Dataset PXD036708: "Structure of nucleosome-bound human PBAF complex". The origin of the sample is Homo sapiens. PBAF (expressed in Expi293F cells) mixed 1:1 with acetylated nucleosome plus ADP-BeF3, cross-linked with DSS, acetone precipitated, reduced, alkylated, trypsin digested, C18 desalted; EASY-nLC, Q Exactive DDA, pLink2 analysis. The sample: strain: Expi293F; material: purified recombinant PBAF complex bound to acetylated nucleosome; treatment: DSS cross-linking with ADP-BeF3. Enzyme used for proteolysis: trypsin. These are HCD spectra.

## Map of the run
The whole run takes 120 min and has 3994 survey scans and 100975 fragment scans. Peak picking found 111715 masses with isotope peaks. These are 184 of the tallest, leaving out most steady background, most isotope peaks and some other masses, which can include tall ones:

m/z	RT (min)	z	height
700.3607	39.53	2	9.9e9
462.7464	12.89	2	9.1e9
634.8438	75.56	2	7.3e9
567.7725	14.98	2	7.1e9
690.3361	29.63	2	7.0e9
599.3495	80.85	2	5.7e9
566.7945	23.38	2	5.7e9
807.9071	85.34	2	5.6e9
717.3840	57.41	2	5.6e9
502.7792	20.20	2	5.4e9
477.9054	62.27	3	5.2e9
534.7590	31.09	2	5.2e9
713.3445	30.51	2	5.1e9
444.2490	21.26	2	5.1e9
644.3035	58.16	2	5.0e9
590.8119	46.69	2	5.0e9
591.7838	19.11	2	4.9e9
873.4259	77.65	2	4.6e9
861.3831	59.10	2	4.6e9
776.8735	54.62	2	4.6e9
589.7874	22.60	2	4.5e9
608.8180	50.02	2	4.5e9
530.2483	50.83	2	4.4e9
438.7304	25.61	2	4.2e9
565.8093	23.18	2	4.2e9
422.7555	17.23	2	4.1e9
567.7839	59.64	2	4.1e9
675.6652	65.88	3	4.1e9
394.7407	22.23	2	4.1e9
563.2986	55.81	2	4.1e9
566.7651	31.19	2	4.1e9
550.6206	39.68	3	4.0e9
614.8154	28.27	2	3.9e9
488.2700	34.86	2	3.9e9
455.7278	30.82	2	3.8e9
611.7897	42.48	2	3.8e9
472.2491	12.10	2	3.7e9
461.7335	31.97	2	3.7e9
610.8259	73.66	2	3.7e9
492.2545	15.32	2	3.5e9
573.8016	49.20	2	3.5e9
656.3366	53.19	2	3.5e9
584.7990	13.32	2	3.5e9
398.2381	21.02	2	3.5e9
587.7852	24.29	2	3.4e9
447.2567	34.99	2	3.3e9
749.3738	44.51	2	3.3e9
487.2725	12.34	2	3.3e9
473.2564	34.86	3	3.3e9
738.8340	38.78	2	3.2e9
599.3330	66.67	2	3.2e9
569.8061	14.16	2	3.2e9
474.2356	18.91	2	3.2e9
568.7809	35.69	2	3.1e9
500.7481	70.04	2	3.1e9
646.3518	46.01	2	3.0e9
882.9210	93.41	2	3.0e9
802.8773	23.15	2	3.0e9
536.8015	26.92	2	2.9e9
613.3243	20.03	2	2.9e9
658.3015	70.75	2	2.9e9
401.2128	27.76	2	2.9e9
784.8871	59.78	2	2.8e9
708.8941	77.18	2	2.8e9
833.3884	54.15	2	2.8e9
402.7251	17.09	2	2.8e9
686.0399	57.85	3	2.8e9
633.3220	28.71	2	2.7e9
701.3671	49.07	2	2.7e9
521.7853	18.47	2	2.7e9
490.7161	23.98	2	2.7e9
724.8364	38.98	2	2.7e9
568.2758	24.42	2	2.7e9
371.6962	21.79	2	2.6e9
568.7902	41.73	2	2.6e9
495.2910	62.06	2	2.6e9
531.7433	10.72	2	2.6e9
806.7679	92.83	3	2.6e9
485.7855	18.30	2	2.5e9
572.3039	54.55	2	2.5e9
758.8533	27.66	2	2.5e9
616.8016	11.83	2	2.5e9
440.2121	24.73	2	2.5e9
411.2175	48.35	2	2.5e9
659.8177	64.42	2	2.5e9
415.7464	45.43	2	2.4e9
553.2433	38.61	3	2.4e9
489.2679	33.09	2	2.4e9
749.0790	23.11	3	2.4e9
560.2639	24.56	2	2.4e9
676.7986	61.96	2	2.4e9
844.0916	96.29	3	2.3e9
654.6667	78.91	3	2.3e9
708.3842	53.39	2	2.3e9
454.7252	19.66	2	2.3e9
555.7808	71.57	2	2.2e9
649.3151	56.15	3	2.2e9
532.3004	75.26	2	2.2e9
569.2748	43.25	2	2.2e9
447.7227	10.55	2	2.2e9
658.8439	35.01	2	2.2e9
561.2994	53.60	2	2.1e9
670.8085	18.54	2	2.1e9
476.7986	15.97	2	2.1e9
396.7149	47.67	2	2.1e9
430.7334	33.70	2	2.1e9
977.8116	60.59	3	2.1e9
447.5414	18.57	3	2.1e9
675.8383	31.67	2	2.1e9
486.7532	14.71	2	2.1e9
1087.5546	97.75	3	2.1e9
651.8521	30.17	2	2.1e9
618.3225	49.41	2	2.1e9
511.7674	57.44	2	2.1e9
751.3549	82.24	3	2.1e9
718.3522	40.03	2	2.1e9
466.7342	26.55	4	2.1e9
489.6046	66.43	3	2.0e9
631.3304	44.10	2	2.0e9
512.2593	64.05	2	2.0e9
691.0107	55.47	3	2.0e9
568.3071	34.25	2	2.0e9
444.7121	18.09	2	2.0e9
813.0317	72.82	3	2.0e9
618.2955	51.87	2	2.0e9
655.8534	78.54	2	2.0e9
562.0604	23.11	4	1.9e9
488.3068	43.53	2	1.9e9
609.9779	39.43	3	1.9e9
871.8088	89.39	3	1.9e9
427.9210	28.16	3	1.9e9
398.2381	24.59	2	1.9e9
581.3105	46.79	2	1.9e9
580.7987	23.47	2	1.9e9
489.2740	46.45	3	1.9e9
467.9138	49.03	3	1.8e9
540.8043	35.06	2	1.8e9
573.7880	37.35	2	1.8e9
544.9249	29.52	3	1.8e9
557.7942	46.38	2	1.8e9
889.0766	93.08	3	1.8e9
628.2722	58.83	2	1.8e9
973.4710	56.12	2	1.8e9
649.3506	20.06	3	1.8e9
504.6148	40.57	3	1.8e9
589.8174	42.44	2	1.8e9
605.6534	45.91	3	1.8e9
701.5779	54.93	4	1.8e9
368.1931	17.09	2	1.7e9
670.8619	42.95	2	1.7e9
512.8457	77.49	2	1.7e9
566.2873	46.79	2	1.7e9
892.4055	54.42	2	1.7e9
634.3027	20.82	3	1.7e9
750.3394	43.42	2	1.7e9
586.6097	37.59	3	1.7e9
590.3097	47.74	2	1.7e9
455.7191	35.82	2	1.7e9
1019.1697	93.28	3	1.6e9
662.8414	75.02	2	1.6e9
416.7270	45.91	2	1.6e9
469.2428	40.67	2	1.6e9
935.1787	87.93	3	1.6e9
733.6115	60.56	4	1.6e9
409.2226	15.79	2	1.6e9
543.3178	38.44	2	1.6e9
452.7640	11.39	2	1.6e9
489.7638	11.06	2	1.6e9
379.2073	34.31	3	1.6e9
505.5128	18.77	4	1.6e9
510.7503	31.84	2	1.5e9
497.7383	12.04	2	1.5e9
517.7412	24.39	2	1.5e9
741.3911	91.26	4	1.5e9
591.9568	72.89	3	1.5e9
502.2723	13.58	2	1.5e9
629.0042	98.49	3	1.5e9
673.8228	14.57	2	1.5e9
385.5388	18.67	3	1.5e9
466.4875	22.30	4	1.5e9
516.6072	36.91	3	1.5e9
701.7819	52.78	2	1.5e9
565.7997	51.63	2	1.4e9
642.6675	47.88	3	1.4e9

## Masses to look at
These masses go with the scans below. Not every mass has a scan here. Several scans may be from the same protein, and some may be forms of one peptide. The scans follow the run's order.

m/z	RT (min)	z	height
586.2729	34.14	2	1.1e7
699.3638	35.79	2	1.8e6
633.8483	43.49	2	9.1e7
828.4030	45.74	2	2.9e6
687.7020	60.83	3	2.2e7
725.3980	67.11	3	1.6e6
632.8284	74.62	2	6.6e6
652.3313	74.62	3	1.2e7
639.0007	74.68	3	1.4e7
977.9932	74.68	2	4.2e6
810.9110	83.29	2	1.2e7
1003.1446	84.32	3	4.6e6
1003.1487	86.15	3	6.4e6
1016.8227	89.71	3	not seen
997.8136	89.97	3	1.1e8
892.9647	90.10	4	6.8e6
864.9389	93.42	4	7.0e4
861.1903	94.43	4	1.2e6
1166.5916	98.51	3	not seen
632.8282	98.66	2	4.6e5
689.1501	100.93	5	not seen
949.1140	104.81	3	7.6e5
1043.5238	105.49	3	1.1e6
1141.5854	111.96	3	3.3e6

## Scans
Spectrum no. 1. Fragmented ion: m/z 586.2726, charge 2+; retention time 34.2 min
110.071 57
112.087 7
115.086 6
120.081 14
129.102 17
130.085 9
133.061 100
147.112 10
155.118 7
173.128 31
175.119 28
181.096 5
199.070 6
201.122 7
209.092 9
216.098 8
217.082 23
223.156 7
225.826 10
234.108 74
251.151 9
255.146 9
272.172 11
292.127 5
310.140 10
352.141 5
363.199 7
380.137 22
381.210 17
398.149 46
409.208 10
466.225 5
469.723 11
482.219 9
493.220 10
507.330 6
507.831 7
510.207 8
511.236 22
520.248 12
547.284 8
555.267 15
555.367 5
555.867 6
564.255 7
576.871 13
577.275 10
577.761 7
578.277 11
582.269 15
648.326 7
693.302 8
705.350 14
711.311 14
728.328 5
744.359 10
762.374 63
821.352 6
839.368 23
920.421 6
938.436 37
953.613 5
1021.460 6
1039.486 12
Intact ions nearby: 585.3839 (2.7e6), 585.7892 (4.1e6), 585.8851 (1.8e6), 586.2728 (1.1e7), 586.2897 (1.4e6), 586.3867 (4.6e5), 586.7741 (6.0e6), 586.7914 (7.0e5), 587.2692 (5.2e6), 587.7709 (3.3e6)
Assigned peaks: 133.061: y1; 234.108: y2; 398.149: b3; 511.236: b4; 582.269: b5; 711.311: b6; 839.368: b7; 938.436: b8; 469.723: b8²⁺; 1039.486: b9; 520.248: b9²⁺; 216.098: y2-H2O; 217.082: y2-NH3; 380.137: b3-H2O; 493.220: b4-H2O; 564.255: b5-H2O; 693.302: b6-H2O; 821.352: b7-H2O; 920.421: b8-H2O; 577.761: p-NH3²⁺; 173.128: internal-VT-CO; 201.122: internal-VT; 223.156: internal-HL-CO; 251.151: internal-HL; 110.071: immonium H
Leading candidate: EMHLAEQVTN
How sure: near certain
From: Bromodomain-containing protein 7 (BRD7, Q9NPI1)

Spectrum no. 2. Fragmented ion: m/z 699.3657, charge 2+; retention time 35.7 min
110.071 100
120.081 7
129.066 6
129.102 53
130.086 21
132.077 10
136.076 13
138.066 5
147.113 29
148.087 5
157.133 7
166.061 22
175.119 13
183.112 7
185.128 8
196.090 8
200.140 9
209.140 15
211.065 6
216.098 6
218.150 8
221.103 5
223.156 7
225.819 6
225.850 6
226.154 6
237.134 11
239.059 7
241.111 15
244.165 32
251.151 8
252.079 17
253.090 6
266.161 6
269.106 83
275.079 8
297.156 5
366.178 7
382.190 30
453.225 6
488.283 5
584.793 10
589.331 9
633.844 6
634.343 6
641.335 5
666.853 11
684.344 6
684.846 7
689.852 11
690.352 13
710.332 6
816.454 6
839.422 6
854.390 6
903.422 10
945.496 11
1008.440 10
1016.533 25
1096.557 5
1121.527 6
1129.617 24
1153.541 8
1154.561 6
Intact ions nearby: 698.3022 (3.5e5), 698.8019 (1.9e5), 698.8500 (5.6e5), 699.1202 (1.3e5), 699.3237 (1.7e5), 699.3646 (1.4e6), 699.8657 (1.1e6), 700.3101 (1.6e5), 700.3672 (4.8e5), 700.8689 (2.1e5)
Assigned peaks: 147.113: y1; 488.283: y4; 589.331: y5; 816.454: y7; 945.496: y8; 1016.533: y9; 1129.617: y10; 633.844: y11²⁺; 269.106: b2; 382.190: b3; 453.225: b4; 710.332: b6; 129.102: y1-H2O; 130.086: y1-NH3; 241.111: a2; 690.352: p-H2O²⁺; 157.133: internal-LA-CO; 185.128: internal-LA; 216.098: internal-TN; 223.156: internal-HL-CO; 251.151: internal-HL; 110.071: immonium H; 634.343: y11²⁺ isotope
Leading candidate: MHLAEQVTNNLK
How sure: very likely
From: Bromodomain-containing protein 7 (BRD7, Q9NPI1)

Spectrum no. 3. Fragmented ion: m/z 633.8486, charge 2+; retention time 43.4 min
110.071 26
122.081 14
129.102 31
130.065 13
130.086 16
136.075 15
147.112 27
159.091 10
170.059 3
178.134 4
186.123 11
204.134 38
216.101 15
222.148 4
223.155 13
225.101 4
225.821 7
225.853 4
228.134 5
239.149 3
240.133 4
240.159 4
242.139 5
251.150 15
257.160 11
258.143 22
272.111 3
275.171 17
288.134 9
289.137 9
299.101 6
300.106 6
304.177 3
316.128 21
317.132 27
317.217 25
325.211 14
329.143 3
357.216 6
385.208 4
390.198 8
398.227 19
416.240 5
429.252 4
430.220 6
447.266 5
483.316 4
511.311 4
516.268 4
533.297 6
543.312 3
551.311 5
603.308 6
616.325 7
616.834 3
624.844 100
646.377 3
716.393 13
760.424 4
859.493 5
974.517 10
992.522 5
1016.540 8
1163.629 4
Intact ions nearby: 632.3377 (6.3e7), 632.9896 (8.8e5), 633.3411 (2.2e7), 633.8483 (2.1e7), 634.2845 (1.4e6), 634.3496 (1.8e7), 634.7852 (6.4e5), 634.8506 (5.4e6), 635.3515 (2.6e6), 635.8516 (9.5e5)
Assigned peaks: none made
Leading candidate: no peptide assigned

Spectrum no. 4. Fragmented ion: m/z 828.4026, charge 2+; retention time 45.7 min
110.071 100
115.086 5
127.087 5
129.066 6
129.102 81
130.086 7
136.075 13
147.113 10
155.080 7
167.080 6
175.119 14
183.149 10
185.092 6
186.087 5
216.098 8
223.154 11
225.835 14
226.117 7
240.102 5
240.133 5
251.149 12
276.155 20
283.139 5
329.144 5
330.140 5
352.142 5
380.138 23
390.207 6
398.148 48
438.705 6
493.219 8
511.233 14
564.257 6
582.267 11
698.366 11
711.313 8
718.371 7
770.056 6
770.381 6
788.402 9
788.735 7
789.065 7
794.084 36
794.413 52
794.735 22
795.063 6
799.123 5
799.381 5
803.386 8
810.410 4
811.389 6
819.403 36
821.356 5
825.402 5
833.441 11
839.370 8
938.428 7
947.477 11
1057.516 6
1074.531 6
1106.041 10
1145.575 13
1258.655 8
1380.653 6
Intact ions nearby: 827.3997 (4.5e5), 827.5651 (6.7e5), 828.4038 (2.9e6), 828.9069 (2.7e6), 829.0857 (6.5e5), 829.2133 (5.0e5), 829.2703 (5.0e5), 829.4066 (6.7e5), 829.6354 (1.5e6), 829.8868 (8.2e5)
Against scan 1, this peptide measures about 484.26 Da heavier. Shared peaks include scan 1's b3, b4, b5, b6, b7 and b8. Moved by the same mass: scan 1's y2 to 718.371 (y6 here).
Assigned peaks: 276.155: y2; 718.371: y6; 1074.531: y9; 1145.575: y10; 1258.655: y11; 698.366: y12²⁺; 398.148: b3; 511.233: b4; 582.267: b5; 711.313: b6; 839.370: b7; 938.428: b8; 1380.653: b12; 1057.516: y9-NH3; 380.138: b3-H2O; 493.219: b4-H2O; 564.257: b5-H2O; 821.356: b7-H2O; 819.403: p-H2O²⁺; 216.098: internal-TN; 223.154: internal-HL-CO; 251.149: internal-HL; 329.144: internal-AEQ; 330.140: internal-TNN; 110.071: immonium H
Leading candidate: EMHLAEQVTNNLKE
How sure: near certain
From: Bromodomain-containing protein 7 (BRD7, Q9NPI1)

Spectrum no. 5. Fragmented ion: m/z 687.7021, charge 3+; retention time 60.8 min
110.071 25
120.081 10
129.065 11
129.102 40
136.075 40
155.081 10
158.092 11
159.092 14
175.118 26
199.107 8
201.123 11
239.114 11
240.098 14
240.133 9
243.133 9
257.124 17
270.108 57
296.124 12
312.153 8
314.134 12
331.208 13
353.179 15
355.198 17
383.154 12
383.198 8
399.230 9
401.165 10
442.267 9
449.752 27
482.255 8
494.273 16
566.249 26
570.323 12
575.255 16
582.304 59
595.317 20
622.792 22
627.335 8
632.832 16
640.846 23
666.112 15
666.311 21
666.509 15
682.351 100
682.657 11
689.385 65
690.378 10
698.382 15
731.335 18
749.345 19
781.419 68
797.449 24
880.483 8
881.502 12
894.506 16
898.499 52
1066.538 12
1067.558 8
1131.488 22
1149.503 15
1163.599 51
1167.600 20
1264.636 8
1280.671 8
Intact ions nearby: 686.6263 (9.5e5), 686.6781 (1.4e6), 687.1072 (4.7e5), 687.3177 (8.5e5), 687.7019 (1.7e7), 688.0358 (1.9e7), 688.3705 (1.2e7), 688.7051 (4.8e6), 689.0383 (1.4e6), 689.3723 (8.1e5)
Assigned peaks: 175.118: y1; 331.208: y3; 494.273: y4; 595.317: y5; 682.351: y6; 781.419: y7; 894.506: y8; 1066.538: y10; 1163.599: y11; 582.304: y11²⁺; 1264.636: y12; 632.832: y12²⁺; 442.267: b4; 570.323: b5; 698.382: b6; 797.449: b7; 399.230: b7²⁺; 898.499: b8; 449.752: b8²⁺; 1167.600: b11; 1280.671: b12; 640.846: b12²⁺; 690.378: b13²⁺; 158.092: y1-NH3; 240.133: b2-H2O; 880.483: b8-H2O; 155.081: internal-PG; 199.107: internal-TP; 201.123: internal-VT; 243.133: internal-EL; 257.124: internal-QQ; 270.108: internal-PGD; 355.198: internal-VTPG; 136.075: immonium Y
Leading candidate: KELAQQVTPGDIVSTYGVR
How sure: near certain
From: Bromodomain-containing protein 7 (BRD7, Q9NPI1)

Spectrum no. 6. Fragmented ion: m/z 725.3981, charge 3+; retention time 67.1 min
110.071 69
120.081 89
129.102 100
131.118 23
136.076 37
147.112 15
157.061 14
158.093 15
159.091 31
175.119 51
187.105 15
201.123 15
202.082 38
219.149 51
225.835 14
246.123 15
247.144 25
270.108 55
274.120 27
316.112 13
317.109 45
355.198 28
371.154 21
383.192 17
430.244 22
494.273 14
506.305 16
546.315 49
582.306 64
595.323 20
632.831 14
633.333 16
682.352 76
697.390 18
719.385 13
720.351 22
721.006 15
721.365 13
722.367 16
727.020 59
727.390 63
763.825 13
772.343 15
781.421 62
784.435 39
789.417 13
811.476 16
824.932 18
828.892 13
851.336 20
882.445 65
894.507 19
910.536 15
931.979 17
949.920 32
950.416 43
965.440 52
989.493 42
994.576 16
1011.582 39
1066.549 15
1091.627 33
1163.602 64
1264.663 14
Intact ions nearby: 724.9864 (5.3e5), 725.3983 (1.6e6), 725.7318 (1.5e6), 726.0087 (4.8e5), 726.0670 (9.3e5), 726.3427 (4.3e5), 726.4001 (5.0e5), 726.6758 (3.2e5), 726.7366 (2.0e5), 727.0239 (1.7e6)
Against scan 5, the neutral mass is about 113.09 Da heavier. The peaks in common include that scan's y6, y7, y8, y10, y11, y11²⁺, y12 and y12²⁺. Shifted by that mass, divided by the ion's charge: that scan's b6 to 811.476 (b7 here), b7 to 910.536 (b8 here), b8 to 1011.582 (b9 here), b12²⁺ to 697.390 (b13²⁺ here).
Assigned peaks: 175.119: y1; 494.273: y4; 595.323: y5; 682.352: y6; 781.421: y7; 894.507: y8; 1066.549: y10; 1163.602: y11; 582.306: y11²⁺; 1264.663: y12; 632.831: y12²⁺; 811.476: b7; 910.536: b8; 1011.582: b9; 697.390: b13²⁺; 158.093: y1-NH3; 546.315: b10-NH3²⁺; 719.385: p-H2O³⁺; 270.108: internal-PGD; 355.198: internal-VTPG; 371.154: internal-TPGD; 383.192: internal-PGDI; 136.076: immonium Y; 633.333: y12²⁺ isotope
Leading candidate: LKELAQQVTPGDIVSTYGVR
How sure: near certain
From: Bromodomain-containing protein 7 (BRD7, Q9NPI1)

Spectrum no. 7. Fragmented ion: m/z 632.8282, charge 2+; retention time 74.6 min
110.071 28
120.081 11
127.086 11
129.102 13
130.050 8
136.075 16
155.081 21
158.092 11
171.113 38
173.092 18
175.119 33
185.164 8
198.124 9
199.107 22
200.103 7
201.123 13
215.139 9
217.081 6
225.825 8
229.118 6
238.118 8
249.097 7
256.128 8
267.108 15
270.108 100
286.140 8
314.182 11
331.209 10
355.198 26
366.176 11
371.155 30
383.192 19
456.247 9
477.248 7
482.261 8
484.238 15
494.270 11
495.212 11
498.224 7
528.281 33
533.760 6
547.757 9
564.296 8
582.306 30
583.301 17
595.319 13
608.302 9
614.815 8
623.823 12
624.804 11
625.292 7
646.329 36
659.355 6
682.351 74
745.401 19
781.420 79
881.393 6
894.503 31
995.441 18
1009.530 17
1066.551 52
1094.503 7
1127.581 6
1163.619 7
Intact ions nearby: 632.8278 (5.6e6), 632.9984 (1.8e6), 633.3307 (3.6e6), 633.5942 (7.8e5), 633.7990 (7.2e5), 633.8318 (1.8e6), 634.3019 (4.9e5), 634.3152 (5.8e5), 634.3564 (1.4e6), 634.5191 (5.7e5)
Relative to scan 5, this peptide measures about 796.44 Da lighter. The peaks in common include that scan's y3, y4, y5, y6, y7, y8, y10 and y11²⁺. Moved by the same mass: scan 5's b11 to 371.155 (b4 here), b12 to 484.238 (b5 here).
Assigned peaks: 175.119: y1; 331.209: y3; 494.270: y4; 595.319: y5; 682.351: y6; 781.420: y7; 894.503: y8; 1009.530: y9; 1066.551: y10; 582.306: y11²⁺; 199.107: b2; 256.128: b3; 371.155: b4; 484.238: b5; 158.092: y1-NH3; 314.182: y3-NH3; 477.248: y4-NH3; 238.118: b3-H2O; 171.113: a2; 456.247: a5; 623.823: p-H2O²⁺; 127.086: internal-PG-CO; 155.081: internal-PG; 201.123: internal-DI-CO; 229.118: internal-DI; 270.108: internal-PGD; 286.140: internal-GDI; 383.192: internal-PGDI; 482.261: internal-PGDIV; 136.075: immonium Y
Leading candidate: TPGDIVSTYGVR
How sure: near certain
From: Bromodomain-containing protein 7 (BRD7, Q9NPI1)

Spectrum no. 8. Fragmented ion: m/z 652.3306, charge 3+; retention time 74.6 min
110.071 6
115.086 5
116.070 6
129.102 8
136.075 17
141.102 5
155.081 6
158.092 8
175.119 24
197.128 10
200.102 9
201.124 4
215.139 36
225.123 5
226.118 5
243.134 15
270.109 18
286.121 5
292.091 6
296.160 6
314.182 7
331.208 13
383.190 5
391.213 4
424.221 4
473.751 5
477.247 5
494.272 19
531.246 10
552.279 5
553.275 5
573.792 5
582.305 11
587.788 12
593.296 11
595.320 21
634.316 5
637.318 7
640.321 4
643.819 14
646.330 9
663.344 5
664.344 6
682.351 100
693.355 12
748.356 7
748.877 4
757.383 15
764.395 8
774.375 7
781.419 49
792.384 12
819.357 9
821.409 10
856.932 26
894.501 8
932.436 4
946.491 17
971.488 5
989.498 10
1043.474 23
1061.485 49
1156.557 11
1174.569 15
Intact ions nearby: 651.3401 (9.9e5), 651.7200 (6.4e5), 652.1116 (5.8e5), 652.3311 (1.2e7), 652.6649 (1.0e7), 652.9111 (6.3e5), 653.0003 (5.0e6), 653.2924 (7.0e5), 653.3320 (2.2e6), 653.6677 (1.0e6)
Against scan 5, this peptide measures about 106.11 Da lighter. The peaks in common include that scan's y1, y3, y4, y5, y6, y7 and y8. Shifted by that mass: that scan's b11 to 1061.485 (b10 here), b12 to 1174.569 (b11 here).
Assigned peaks: 175.119: y1; 331.208: y3; 494.272: y4; 595.320: y5; 682.351: y6; 781.419: y7; 391.213: y7²⁺; 894.501: y8; 593.296: y11²⁺; 643.819: y12²⁺; 693.355: y13²⁺; 757.383: y14²⁺; 821.409: y15²⁺; 856.932: y16²⁺; 243.134: b2; 1061.485: b10; 1174.569: b11; 158.092: y1-NH3; 314.182: y3-NH3; 477.247: y4-NH3; 664.344: y6-H2O; 764.395: y7-NH3; 748.877: y14-NH3²⁺; 225.123: b2-H2O; 296.160: b3-H2O; 424.221: b4-H2O; 552.279: b5-H2O; 1043.474: b10-H2O; 1156.557: b11-H2O; 215.139: a2; 646.330: p-H2O³⁺; 155.081: internal-PG; 200.102: internal-AQ; 201.124: internal-VT; 292.091: internal-PGD(na); 136.075: immonium Y
Leading candidate: ELAQQVTPGDIVSTYGVR, carrying a sodium ion in place of a proton (+21.982 Da) at an undetermined site
How sure: very likely
From: Bromodomain-containing protein 7 (BRD7, Q9NPI1)

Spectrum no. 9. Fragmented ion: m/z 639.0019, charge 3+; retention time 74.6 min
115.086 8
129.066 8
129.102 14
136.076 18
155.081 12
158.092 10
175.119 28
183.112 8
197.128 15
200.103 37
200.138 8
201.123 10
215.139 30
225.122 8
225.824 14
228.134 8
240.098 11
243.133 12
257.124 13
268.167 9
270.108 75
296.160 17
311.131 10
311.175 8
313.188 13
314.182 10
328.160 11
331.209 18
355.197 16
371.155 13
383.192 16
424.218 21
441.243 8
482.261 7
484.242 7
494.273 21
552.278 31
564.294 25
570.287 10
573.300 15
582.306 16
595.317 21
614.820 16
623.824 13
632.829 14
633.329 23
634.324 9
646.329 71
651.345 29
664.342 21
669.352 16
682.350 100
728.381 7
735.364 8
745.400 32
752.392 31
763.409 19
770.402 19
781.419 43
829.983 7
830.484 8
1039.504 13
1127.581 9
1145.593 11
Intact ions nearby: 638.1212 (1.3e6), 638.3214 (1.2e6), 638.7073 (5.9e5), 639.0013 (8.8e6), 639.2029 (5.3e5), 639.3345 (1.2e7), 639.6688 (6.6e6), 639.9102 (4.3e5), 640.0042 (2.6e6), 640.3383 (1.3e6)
Against scan 8, the neutral mass is about 39.99 Da lighter. Shared peaks include that scan's b2, y1, y3, y4, y5, y6 and y7. Shifted by that mass, divided by the ion's charge: scan 8's y11²⁺ to 573.300, y12²⁺ to 623.824.
Assigned peaks: 175.119: y1; 331.209: y3; 494.273: y4; 595.317: y5; 682.350: y6; 781.419: y7; 1145.593: y11; 573.300: y11²⁺; 623.824: y12²⁺; 243.133: b2; 570.287: b5; 669.352: b6; 770.402: b7; 158.092: y1-NH3; 314.182: y3-NH3; 664.342: y6-H2O; 763.409: y7-H2O; 1127.581: y11-H2O; 564.294: y11-H2O²⁺; 614.820: y12-H2O²⁺; 728.381: y14-H2O²⁺; 225.122: b2-H2O; 296.160: b3-H2O; 424.218: b4-H2O; 552.278: b5-H2O; 651.345: b6-H2O; 752.392: b7-H2O; 215.139: a2; 633.329: p-NH3³⁺; 155.081: internal-PG; 183.112: internal-VT-H2O; 200.103: internal-AQ; 200.138: internal-QV-CO; 201.123: internal-VT; 228.134: internal-QV; 257.124: internal-QQ; 313.188: internal-LAQ; 328.160: internal-AQQ; 355.197: internal-VTPG; 441.243: internal-LAQQ; 136.076: immonium Y
Leading candidate: ELAQQVTPGD(-h2o)IVSTYGVR
How sure: likely
From: Bromodomain-containing protein 7 (BRD7, Q9NPI1), if the peptide is right

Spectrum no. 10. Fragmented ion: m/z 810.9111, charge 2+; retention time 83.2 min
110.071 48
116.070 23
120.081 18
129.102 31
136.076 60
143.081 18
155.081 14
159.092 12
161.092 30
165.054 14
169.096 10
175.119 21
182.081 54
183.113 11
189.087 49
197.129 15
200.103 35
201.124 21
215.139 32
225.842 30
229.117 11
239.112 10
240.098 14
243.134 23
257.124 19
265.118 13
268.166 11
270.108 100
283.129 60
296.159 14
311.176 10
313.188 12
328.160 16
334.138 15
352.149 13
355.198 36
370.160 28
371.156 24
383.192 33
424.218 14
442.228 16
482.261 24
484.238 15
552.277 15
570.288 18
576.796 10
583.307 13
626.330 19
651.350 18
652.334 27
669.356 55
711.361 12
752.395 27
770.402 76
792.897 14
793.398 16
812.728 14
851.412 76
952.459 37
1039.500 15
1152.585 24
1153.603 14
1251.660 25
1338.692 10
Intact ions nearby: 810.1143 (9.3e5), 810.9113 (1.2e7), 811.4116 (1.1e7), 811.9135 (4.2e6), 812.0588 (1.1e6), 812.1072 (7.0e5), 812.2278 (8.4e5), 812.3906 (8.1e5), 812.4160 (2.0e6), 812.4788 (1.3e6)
Assigned peaks: 182.081: y1; 283.129: y2; 370.160: y3; 851.412: y8; 952.459: y9; 243.134: b2; 442.228: b4; 570.288: b5; 669.356: b6; 770.402: b7; 1039.500: b10; 1152.585: b11; 1251.660: b12; 1338.692: b13; 265.118: y2-H2O; 352.149: y3-H2O; 296.159: b3-H2O; 424.218: b4-H2O; 552.277: b5-H2O; 651.350: b6-H2O; 652.334: b6-NH3; 752.395: b7-H2O; 215.139: a2; 155.081: internal-PG; 161.092: internal-ST-CO; 183.113: internal-VT-H2O; 189.087: internal-ST; 200.103: internal-AQ; 201.124: internal-VT; 229.117: internal-DI; 257.124: internal-QQ; 270.108: internal-PGD; 313.188: internal-LAQ; 328.160: internal-AQQ; 355.198: internal-VTPG; 371.156: internal-TPGD; 383.192: internal-PGDI; 482.261: internal-PGDIV; 136.076: immonium Y
Leading candidate: ELAQQVTPGDIVSTY
How sure: near certain
From: Bromodomain-containing protein 7 (BRD7, Q9NPI1)

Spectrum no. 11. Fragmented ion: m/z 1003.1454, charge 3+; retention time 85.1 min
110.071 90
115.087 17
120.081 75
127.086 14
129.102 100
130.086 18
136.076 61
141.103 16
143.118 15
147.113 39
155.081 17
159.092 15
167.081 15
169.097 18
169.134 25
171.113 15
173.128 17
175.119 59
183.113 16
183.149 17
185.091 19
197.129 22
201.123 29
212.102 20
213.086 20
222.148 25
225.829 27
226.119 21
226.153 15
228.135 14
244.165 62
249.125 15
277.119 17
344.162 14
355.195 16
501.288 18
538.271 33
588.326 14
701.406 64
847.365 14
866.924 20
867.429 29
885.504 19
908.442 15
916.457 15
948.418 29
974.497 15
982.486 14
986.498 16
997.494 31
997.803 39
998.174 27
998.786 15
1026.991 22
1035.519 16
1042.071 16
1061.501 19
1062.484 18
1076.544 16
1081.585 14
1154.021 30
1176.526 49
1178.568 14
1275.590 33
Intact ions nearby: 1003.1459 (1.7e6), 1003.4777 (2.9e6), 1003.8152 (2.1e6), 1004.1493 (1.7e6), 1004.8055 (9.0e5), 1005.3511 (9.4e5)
Assigned peaks: 147.113: y1; 244.165: y2; 847.365: y7; 948.418: y8; 1061.501: y9; 1176.526: y10; 1275.590: y11; 1154.021: y20²⁺; 501.288: b5; 701.406: b7; 866.924: b16²⁺; 916.457: b17²⁺; 129.102: y1-H2O; 130.086: y1-NH3; 226.153: y2-H2O; 355.195: y3-H2O; 183.113: b2-NH3; 344.162: internal-PVM(ox); 120.081: immonium F; 867.429: b16²⁺ isotope
Leading candidate: KAMGISIPSPVM(ox)ENNFVDLTEDTEEPK
How sure: very likely
From: Bromodomain-containing protein 7 (BRD7, Q9NPI1)

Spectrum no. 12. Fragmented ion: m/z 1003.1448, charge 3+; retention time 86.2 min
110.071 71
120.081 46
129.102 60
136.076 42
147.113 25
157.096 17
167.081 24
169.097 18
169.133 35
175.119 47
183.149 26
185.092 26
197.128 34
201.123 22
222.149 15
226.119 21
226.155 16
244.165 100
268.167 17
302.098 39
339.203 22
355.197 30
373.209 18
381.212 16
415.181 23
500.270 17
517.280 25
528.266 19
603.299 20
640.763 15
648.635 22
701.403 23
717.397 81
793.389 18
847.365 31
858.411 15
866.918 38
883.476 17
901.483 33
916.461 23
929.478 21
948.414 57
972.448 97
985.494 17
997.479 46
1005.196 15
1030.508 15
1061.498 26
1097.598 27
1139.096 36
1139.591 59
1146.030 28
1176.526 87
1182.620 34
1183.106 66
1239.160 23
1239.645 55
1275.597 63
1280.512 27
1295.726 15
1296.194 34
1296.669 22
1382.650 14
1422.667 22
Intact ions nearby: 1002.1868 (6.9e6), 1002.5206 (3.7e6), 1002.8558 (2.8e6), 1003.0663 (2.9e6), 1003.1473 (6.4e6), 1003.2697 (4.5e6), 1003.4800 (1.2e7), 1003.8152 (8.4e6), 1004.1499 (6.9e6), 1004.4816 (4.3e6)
Same precursor as scan 11. A modification may sit on another residue here, which would move the fragments between the two sites. The peaks in common include that scan's b17²⁺, y1, y2, y7, y8, y9, y10 and y11.
Assigned peaks: 147.113: y1; 244.165: y2; 373.209: y3; 603.299: y5; 847.365: y7; 948.414: y8; 1061.498: y9; 1176.526: y10; 1275.597: y11; 1422.667: y12; 1146.030: y20²⁺; 517.280: b5; 717.397: b7; 901.483: b9; 1097.598: b11; 793.389: b15²⁺; 866.918: b16²⁺; 916.461: b17²⁺; 1030.508: b19²⁺; 1382.650: b25²⁺; 129.102: y1-H2O; 226.155: y2-H2O; 355.197: y3-H2O; 415.181: y7-H2O²⁺; 883.476: b9-H2O; 858.411: b16-NH3²⁺; 997.479: p-NH3³⁺; 157.096: internal-PS-CO; 167.081: internal-PS-H2O; 169.133: internal-PV-CO; 185.092: internal-PS; 197.128: internal-PV; 201.123: internal-IS; 381.212: internal-PSPV; 120.081: immonium F
Leading candidate: KAM(ox)GISIPSPVMENNFVDLTEDTEEPK
How sure: near certain
From: Bromodomain-containing protein 7 (BRD7, Q9NPI1)

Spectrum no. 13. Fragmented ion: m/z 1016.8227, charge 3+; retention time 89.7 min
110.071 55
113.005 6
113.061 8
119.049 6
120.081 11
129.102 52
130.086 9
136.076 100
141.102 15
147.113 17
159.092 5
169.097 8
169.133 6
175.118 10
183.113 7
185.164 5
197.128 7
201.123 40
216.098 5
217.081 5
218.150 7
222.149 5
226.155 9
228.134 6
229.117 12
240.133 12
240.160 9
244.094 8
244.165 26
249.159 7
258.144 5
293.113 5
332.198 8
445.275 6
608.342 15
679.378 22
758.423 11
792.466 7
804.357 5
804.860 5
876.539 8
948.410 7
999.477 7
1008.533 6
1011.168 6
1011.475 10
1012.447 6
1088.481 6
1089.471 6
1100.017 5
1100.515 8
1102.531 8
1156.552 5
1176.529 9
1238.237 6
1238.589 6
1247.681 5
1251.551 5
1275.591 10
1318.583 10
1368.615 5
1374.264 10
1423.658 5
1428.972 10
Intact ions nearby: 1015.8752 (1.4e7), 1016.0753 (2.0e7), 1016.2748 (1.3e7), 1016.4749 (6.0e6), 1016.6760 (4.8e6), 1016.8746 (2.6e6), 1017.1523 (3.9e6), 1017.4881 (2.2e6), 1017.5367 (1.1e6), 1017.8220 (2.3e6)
Assigned peaks: 147.113: y1; 244.165: y2; 948.410: y8; 1176.529: y10; 1275.591: y11; 758.423: b7; 129.102: y1-H2O; 130.086: y1-NH3; 226.155: y2-H2O; 1088.481: y19-H2O²⁺; 183.113: b2-NH3; 120.081: immonium F
Leading candidate: KAM(cam)GISIPSPVMENNFVDLTEDTEEPK
How sure: long shot
Could also be: K(cam)AMGISIPSPVMENNFVDLTEDTEEPK, long shot; (cam)-KAMGISIPSPVMENNFVDLTEDTEEPK, long shot
From: Bromodomain-containing protein 7 (BRD7, Q9NPI1), if the peptide is right

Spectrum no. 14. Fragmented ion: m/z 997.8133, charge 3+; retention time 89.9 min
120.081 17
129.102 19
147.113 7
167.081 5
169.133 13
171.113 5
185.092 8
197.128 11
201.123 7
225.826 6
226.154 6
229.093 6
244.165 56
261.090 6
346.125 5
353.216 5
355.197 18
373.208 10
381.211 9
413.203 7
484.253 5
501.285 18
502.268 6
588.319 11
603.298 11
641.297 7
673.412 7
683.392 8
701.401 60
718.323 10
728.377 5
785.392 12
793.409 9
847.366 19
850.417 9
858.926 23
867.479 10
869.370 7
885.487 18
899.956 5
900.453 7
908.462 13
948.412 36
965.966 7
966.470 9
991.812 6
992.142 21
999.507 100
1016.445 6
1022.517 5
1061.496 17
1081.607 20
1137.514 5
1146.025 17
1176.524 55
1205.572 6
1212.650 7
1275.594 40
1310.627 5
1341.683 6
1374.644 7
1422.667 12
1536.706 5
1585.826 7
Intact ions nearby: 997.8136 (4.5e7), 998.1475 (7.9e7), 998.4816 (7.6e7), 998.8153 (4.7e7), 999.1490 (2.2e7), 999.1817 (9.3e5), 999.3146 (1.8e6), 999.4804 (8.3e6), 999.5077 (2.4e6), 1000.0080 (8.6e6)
Compared with scan 12, this peptide measures about 15.99 Da lighter. Recurring here: scan 12's y5, y7, y8, y9, y10, y11, y12 and y20²⁺. Shifted by that mass, divided by the ion's charge: scan 12's b5 to 501.285, b7 to 701.401, b9 to 885.487, b11 to 1081.607, b15²⁺ to 785.392.
Assigned peaks: 147.113: y1; 244.165: y2; 373.208: y3; 603.298: y5; 718.323: y6; 847.366: y7; 948.412: y8; 1061.496: y9; 1176.524: y10; 1275.594: y11; 1422.667: y12; 1536.706: y13; 1146.025: y20²⁺; 501.285: b5; 588.319: b6; 701.401: b7; 885.487: b9; 1081.607: b11; 1212.650: b12; 1341.683: b13; 728.377: b14²⁺; 785.392: b15²⁺; 858.926: b16²⁺; 908.462: b17²⁺; 965.966: b18²⁺; 1022.517: b19²⁺; 1374.644: b25²⁺; 129.102: y1-H2O; 226.154: y2-H2O; 355.197: y3-H2O; 1137.514: y20-NH3²⁺; 484.253: b5-NH3; 683.392: b7-H2O; 867.479: b9-H2O; 850.417: b16-NH3²⁺; 899.956: b17-NH3²⁺; 991.812: p-H2O³⁺; 992.142: p-NH3³⁺; 167.081: internal-PS-H2O; 169.133: internal-PV-CO; 171.113: internal-GI; 185.092: internal-PS; 197.128: internal-PV; 201.123: internal-IS; 229.093: internal-NN; 261.090: internal-ME; 346.125: internal-TED; 381.211: internal-PSPV; 641.297: internal-PSPVME; 120.081: immonium F; 900.453: b17-NH3²⁺ isotope; 966.470: b18²⁺ isotope
Leading candidate: KAMGISIPSPVMENNFVDLTEDTEEPK
How sure: near certain
From: Bromodomain-containing protein 7 (BRD7, Q9NPI1)

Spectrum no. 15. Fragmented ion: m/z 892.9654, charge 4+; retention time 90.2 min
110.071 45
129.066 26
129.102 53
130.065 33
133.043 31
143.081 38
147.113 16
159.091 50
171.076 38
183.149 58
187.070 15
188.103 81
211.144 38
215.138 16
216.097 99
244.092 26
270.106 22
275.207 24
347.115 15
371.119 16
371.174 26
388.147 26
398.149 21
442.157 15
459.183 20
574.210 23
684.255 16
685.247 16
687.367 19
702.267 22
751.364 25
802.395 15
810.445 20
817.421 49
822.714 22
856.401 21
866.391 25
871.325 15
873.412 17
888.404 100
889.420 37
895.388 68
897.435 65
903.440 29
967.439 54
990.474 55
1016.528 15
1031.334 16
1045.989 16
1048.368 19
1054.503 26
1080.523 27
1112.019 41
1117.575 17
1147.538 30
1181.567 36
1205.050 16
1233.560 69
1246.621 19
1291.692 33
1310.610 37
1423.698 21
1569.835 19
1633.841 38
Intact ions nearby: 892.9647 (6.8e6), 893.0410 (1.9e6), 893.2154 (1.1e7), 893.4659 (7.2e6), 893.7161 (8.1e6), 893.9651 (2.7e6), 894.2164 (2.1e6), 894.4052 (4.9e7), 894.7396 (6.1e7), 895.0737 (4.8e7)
Assigned peaks: 147.113: y1; 810.445: y7; 1291.692: y12; 398.149: b3; 1423.698: b26²⁺; 1633.841: b30²⁺; 129.102: y1-H2O; 1080.523: b19-NH3²⁺; 110.071: immonium H
Leading candidate: EMHLAEQVTNNLKELAQQVTPGDIVSTYGVRK
How sure: toss-up
From: Bromodomain-containing protein 7 (BRD7, Q9NPI1), if the peptide is right

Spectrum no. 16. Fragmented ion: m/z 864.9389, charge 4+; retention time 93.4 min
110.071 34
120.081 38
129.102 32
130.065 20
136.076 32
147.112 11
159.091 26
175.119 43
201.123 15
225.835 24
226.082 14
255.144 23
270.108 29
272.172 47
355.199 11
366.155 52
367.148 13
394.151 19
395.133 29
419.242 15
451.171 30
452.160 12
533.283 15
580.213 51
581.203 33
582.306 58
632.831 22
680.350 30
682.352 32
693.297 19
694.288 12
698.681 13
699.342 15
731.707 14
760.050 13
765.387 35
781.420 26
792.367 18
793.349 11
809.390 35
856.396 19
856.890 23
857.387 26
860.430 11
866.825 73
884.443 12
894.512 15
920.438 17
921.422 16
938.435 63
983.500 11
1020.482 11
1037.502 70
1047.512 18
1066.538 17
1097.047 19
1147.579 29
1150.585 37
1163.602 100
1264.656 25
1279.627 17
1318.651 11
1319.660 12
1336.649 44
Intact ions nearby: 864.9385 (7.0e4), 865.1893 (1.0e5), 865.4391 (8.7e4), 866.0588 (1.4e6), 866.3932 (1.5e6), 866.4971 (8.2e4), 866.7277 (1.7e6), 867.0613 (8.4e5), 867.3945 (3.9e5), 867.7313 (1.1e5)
Relative to scan 6, this peptide measures about 1282.55 Da heavier. Shared peaks include that scan's y6, y7, y8, y10, y11, y11²⁺, y12 and y12²⁺.
Assigned peaks: 175.119: y1; 682.352: y6; 781.420: y7; 894.512: y8; 1066.538: y10; 1163.602: y11; 582.306: y11²⁺; 1264.656: y12; 632.831: y12²⁺; 983.500: b17²⁺; 1047.512: b18²⁺; 698.681: b18³⁺; 1097.047: b19²⁺; 731.707: b19³⁺; 1147.579: b20²⁺; 765.387: b20³⁺; 860.430: p-H2O⁴⁺; 270.108: internal-PGD; 355.199: internal-VTPG; 110.071: immonium H; 136.076: immonium Y
Leading candidate: EM(ox)HLAEQVTNNLKELAQQVTPGDIVSTYGVR
How sure: very likely
From: Bromodomain-containing protein 7 (BRD7, Q9NPI1)

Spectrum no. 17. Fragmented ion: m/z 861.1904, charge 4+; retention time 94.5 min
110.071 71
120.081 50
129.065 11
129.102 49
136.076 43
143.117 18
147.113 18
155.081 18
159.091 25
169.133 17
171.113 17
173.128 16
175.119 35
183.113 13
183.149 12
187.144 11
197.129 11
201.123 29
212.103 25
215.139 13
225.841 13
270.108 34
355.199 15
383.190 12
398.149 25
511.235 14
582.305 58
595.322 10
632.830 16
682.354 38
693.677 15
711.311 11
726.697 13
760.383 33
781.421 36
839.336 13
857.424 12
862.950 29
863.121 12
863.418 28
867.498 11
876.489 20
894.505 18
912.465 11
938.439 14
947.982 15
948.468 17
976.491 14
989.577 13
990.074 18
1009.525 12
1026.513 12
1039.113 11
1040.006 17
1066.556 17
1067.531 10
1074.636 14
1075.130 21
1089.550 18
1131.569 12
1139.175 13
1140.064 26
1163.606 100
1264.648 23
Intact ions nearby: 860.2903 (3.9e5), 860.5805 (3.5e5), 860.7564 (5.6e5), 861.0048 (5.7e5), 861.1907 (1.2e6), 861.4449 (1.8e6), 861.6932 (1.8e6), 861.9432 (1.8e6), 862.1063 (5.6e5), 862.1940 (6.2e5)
Assigned peaks: 175.119: y1; 595.322: y5; 682.354: y6; 781.421: y7; 894.505: y8; 1009.525: y9; 1066.556: y10; 1163.606: y11; 582.305: y11²⁺; 1264.648: y12; 632.830: y12²⁺; 398.149: b3; 511.235: b4; 711.311: b6; 938.439: b8; 1040.006: b18²⁺; 693.677: b18³⁺; 1089.550: b19²⁺; 726.697: b19³⁺; 1140.064: b20²⁺; 760.383: b20³⁺; 876.489: y8-H2O; 1131.569: b20-NH3²⁺; 155.081: internal-PG; 173.128: internal-VT-CO; 183.113: internal-VT-H2O; 201.123: internal-VT; 270.108: internal-PGD; 355.199: internal-VTPG; 383.190: internal-PGDI; 110.071: immonium H; 136.076: immonium Y
Leading candidate: EMHLAEQVTN(deam)NLKELAQQVTPGDIVSTYGVR
How sure: long shot
Could also be: EMHLAEQVTNN(deam)LKELAQQVTPGDIVSTYGVR, long shot; EMHLAEQVTNNLKELAQQVTPGDIVSTYGVR with an M+1 precursor, long shot; EMHLAEQVTNNLKELAQ(deam)QVTPGDIVSTYGVR, long shot
From: Bromodomain-containing protein 7 (BRD7, Q9NPI1), if the peptide is right

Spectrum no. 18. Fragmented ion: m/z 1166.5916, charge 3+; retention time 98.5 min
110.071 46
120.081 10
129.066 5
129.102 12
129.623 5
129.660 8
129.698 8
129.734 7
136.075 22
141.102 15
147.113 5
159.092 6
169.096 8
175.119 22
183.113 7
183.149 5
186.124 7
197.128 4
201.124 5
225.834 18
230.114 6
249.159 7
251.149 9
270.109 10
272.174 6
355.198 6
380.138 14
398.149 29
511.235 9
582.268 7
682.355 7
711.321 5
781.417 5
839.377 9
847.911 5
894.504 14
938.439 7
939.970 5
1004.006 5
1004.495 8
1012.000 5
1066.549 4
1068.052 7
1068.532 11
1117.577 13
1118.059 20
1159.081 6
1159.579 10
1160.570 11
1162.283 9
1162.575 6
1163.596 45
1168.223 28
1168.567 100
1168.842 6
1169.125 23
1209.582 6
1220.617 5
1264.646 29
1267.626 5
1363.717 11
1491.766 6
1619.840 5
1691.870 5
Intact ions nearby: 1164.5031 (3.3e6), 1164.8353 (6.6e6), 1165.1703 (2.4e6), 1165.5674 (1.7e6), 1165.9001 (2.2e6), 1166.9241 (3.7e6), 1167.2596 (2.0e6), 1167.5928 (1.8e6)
Compared with scan 16, this peptide measures about 41.03 Da heavier. Recurring here: scan 16's y1, y6, y7, y8, y10, y11 and y12. Shifted by that mass, divided by the ion's charge: scan 16's b17²⁺ to 1004.006, b19²⁺ to 1117.577.
Assigned peaks: 175.119: y1; 682.355: y6; 781.417: y7; 894.504: y8; 1066.549: y10; 1163.596: y11; 1264.646: y12; 1363.717: y13; 1491.766: y14; 1619.840: y15; 398.149: b3; 511.235: b4; 582.268: b5; 711.321: b6; 839.377: b7; 938.439: b8; 847.911: b14²⁺; 939.970: b16²⁺; 1004.006: b17²⁺; 1068.052: b18²⁺; 1117.577: b19²⁺; 380.138: b3-H2O; 1159.081: b20-H2O²⁺; 1159.579: b20-NH3²⁺; 1160.570: p-H2O³⁺; 183.113: internal-VT-H2O; 201.124: internal-VT; 251.149: internal-HL; 270.109: internal-PGD; 355.198: internal-VTPG; 110.071: immonium H; 136.075: immonium Y
Leading candidate: EMHLAEQVTNNLK(cam)ELAQQVTPGDIVSTYGVR
How sure: toss-up
Could also be: EMHLAEQVTNNLKE(cam)LAQQVTPGDIVSTYGVR, long shot
From: Bromodomain-containing protein 7 (BRD7, Q9NPI1), if the peptide is right

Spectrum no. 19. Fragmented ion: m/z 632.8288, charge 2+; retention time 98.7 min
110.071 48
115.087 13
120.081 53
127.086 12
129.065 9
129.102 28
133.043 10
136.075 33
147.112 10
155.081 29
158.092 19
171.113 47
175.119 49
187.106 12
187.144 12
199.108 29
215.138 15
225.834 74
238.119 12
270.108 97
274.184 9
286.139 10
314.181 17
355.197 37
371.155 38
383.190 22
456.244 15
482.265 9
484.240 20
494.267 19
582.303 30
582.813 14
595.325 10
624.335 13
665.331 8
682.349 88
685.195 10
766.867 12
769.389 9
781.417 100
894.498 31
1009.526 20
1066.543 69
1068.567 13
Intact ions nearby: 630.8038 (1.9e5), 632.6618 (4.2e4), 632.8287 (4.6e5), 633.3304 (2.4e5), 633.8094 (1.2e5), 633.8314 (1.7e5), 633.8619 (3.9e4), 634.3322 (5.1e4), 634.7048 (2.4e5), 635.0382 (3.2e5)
The same precursor as scan 7, but 24 min later. The peaks in common include that scan's y4, y5, y6, y7, y8, y9, y10 and y11²⁺.
Assigned peaks: 175.119: y1; 274.184: y2; 494.267: y4; 595.325: y5; 682.349: y6; 781.417: y7; 894.498: y8; 1009.526: y9; 1066.543: y10; 582.303: y11²⁺; 199.108: b2; 371.155: b4; 484.240: b5; 158.092: y1-NH3; 314.181: y3-NH3; 665.331: y6-NH3; 238.119: b3-H2O; 171.113: a2; 456.244: a5; 127.086: internal-PG-CO; 155.081: internal-PG; 187.106: internal-VS; 270.108: internal-PGD; 286.139: internal-GDI; 383.190: internal-PGDI; 136.075: immonium Y
Leading candidate: TPGDIVSTYGVR
How sure: near certain
From: Bromodomain-containing protein 7 (BRD7, Q9NPI1)

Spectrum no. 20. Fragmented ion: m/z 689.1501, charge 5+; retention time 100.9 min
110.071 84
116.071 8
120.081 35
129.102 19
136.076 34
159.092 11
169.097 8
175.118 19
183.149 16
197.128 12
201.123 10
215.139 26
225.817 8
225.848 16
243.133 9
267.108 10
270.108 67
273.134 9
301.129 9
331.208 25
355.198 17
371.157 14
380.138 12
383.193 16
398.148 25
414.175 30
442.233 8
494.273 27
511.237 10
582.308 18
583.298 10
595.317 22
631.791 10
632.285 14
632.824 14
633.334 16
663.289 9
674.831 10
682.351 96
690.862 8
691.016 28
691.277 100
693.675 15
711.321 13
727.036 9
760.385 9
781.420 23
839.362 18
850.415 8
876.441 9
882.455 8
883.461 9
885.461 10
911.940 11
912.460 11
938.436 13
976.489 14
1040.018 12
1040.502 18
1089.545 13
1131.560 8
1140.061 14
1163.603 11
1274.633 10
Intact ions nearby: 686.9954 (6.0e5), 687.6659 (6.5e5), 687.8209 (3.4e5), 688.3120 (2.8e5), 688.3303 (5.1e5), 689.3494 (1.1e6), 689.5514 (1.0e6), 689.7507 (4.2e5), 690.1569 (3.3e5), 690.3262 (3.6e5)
Assigned peaks: 175.118: y1; 331.208: y3; 494.273: y4; 595.317: y5; 682.351: y6; 781.420: y7; 1163.603: y11; 582.308: y11²⁺; 632.824: y12²⁺; 398.148: b3; 511.237: b4; 711.321: b6; 839.362: b7; 938.436: b8; 876.441: b15²⁺; 911.940: b16²⁺; 1040.018: b18²⁺; 693.675: b18³⁺; 1089.545: b19²⁺; 1140.061: b20²⁺; 760.385: b20³⁺; 1274.633: b23²⁺; 380.138: b3-H2O; 1131.560: b20-NH3²⁺; 201.123: internal-VT; 215.139: internal-EL-CO; 243.133: internal-EL; 270.108: internal-PGD; 355.198: internal-VTPG; 371.157: internal-TPGD; 383.193: internal-PGDI; 110.071: immonium H; 136.076: immonium Y
Leading candidate: EMHLAEQVTN(deam)NLKELAQQVTPGDIVSTYGVR
How sure: toss-up
Could also be: EMHLAEQVTNN(deam)LKELAQQVTPGDIVSTYGVR, toss-up
From: Bromodomain-containing protein 7 (BRD7, Q9NPI1)

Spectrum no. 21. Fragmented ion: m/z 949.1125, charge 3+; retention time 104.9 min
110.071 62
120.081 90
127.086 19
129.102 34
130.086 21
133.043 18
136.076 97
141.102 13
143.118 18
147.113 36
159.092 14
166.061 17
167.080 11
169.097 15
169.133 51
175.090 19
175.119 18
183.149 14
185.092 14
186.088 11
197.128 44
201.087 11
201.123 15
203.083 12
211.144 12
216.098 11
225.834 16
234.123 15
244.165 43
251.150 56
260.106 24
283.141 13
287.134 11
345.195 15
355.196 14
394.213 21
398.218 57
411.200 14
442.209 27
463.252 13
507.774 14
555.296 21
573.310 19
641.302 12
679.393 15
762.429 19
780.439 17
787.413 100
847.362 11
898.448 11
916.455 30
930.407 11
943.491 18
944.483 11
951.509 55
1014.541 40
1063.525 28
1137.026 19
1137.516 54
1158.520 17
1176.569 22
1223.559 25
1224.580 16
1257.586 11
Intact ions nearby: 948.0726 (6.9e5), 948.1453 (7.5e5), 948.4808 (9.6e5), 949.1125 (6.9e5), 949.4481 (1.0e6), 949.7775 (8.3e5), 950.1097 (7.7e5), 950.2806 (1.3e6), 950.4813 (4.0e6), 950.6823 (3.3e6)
Assigned peaks: 147.113: y1; 244.165: y2; 847.362: y7; 930.407: y8; 1158.520: y10; 1257.586: y11; 1137.026: y20²⁺; 203.083: b2; 260.106: b3; 573.310: b6; 129.102: y1-H2O; 130.086: y1-NH3; 355.196: y3-H2O; 442.209: b5-H2O; 555.296: b6-H2O; 175.090: a2; 120.081: immonium F
Leading candidate: AMGISIPSPVMENNFVDLT(-h2o)EDTEEPK
How sure: long shot
Could also be: AMGISIPSPVMENNFVD(-h2o)LTEDTEEPK, long shot
From: Bromodomain-containing protein 7 (BRD7, Q9NPI1), if the peptide is right

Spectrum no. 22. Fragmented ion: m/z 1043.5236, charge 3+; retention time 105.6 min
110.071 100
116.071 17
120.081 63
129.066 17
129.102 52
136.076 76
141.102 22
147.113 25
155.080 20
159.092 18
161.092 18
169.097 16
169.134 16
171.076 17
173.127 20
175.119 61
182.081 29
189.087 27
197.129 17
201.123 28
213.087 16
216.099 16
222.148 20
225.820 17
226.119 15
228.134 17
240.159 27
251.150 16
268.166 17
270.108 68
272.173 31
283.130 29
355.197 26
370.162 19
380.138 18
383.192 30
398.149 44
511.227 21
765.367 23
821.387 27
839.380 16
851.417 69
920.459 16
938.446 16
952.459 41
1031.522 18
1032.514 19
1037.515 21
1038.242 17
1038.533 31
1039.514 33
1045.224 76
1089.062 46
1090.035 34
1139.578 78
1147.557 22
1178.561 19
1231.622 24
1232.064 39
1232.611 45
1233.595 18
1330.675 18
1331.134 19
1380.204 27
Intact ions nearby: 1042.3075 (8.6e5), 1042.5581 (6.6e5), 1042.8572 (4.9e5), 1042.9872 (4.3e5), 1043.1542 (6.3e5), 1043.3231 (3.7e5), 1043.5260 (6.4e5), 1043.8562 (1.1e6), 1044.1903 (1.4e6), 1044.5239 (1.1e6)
Compared with scan 4, the neutral mass is about 1472.76 Da heavier. Shared peaks include scan 4's b3, b4, b7 and b8.
Assigned peaks: 182.081: y1; 283.130: y2; 370.162: y3; 851.417: y8; 952.459: y9; 398.149: b3; 511.227: b4; 839.380: b7; 938.446: b8; 1039.514: b18²⁺; 1089.062: b19²⁺; 1139.578: b20²⁺; 1330.675: b24²⁺; 1380.204: b25²⁺; 380.138: b3-H2O; 1037.515: p-H2O³⁺; 270.108: internal-PGD; 355.197: internal-VTPG; 383.192: internal-PGDI; 110.071: immonium H; 136.076: immonium Y
Leading candidate: EMHLAEQVTNNLKELAQQVTPGDIVSTY
How sure: very likely
From: Bromodomain-containing protein 7 (BRD7, Q9NPI1)

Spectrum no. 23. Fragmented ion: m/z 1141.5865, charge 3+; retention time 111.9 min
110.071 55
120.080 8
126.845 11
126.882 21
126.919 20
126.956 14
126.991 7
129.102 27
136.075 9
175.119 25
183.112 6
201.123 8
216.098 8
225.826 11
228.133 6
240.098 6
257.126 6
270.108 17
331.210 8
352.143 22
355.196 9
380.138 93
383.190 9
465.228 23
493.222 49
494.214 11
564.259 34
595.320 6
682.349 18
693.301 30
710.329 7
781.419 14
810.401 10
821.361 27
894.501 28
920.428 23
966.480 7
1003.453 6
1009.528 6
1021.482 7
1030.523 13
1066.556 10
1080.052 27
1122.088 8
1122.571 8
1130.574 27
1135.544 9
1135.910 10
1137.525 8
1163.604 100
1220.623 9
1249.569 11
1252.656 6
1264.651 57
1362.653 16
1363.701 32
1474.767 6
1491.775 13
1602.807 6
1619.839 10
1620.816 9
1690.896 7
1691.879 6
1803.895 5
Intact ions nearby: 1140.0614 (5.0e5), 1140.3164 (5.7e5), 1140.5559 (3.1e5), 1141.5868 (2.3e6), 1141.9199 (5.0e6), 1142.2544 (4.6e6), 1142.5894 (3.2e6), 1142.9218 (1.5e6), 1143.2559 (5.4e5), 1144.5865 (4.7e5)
Against scan 16, this peptide measures about 33.99 Da lighter. The peaks in common include scan 16's y1, y6, y7, y8, y10, y11 and y12. Moved by the same mass, divided by the ion's charge: that scan's b18²⁺ to 1030.523, b19²⁺ to 1080.052, b20²⁺ to 1130.574.
Assigned peaks: 175.119: y1; 331.210: y3; 595.320: y5; 682.349: y6; 781.419: y7; 894.501: y8; 1009.528: y9; 1066.556: y10; 1163.604: y11; 1264.651: y12; 1363.701: y13; 1491.775: y14; 1619.839: y15; 1690.896: y16; 380.138: b3; 493.222: b4; 564.259: b5; 693.301: b6; 821.361: b7; 920.428: b8; 1021.482: b9; 1249.569: b11; 1362.653: b12; 810.401: b14²⁺; 1803.895: b16; 966.480: b17²⁺; 1030.523: b18²⁺; 1080.052: b19²⁺; 1130.574: b20²⁺; 1474.767: y14-NH3; 1602.807: y15-NH3; 1003.453: b9-H2O; 352.143: a3; 465.228: a4; 1135.910: p-NH3³⁺; 183.112: internal-VT-H2O; 201.123: internal-VT; 216.098: internal-TN; 228.133: internal-QV; 257.126: internal-QQ; 270.108: internal-PGD; 355.196: internal-VTPG; 383.190: internal-PGDI; 110.071: immonium H; 136.075: immonium Y
Leading candidate: (pyro)-EMHLAEQVTNNLKELAQQVTPGDIVSTYGVR
How sure: likely
From: Bromodomain-containing protein 7 (BRD7, Q9NPI1), if the peptide is right

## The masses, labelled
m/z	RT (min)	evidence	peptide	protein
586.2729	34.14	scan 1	EMHLAEQVTN	BRD7
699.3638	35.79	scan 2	MHLAEQVTNNLK	BRD7
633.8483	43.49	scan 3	not assigned	-
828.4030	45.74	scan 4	EMHLAEQVTNNLKE	BRD7
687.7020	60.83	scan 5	KELAQQVTPGDIVSTYGVR	BRD7
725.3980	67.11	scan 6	LKELAQQVTPGDIVSTYGVR	BRD7
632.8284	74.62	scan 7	TPGDIVSTYGVR	BRD7
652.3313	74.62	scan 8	ELAQQVTPGDIVSTYGVR plus a sodium ion in place of a proton (+21.982 Da), site not determined	BRD7
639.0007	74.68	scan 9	ELAQQVTPGD(-h2o)IVSTYGVR (uncertain)	BRD7, if the peptide is right
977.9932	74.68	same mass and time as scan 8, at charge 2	ELAQQVTPGDIVSTYGVR with a sodium ion in place of a proton (+21.982 Da) (unlocalised)	BRD7
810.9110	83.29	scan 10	ELAQQVTPGDIVSTY	BRD7
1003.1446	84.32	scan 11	KAMGISIPSPVM(ox)ENNFVDLTEDTEEPK	BRD7
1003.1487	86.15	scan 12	KAM(ox)GISIPSPVMENNFVDLTEDTEEPK	BRD7
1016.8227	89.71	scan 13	KAM(cam)GISIPSPVMENNFVDLTEDTEEPK (only a guess)	BRD7, if the peptide is right
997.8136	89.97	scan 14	KAMGISIPSPVMENNFVDLTEDTEEPK	BRD7
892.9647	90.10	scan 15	EMHLAEQVTNNLKELAQQVTPGDIVSTYGVRK (uncertain)	BRD7, if the peptide is right
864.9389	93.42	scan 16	EM(ox)HLAEQVTNNLKELAQQVTPGDIVSTYGVR	BRD7
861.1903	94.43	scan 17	EMHLAEQVTN(deam)NLKELAQQVTPGDIVSTYGVR (only a guess)	BRD7, if the peptide is right
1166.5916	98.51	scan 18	EMHLAEQVTNNLK(cam)ELAQQVTPGDIVSTYGVR (uncertain)	BRD7, if the peptide is right
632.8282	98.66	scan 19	TPGDIVSTYGVR	BRD7
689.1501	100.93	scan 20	EMHLAEQVTN(deam)NLKELAQQVTPGDIVSTYGVR (site uncertain)	BRD7
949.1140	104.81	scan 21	AMGISIPSPVMENNFVDLT(-h2o)EDTEEPK (only a guess)	BRD7, if the peptide is right
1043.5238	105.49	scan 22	EMHLAEQVTNNLKELAQQVTPGDIVSTY	BRD7
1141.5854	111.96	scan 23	(pyro)-EMHLAEQVTNNLKELAQQVTPGDIVSTYGVR (uncertain)	BRD7, if the peptide is right

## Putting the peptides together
- Scans 1, 2, 4, 5, 6, 7, 8, 10, 11, 12, 14, 16, 19, 20 and 22: 11 peptides of Bromodomain-containing protein 7 (BRD7, Q9NPI1). These scans cover residues 582-639 of its 651 residues. Scans 9, 13, 15, 17, 18, 21 and 23 may belong here too.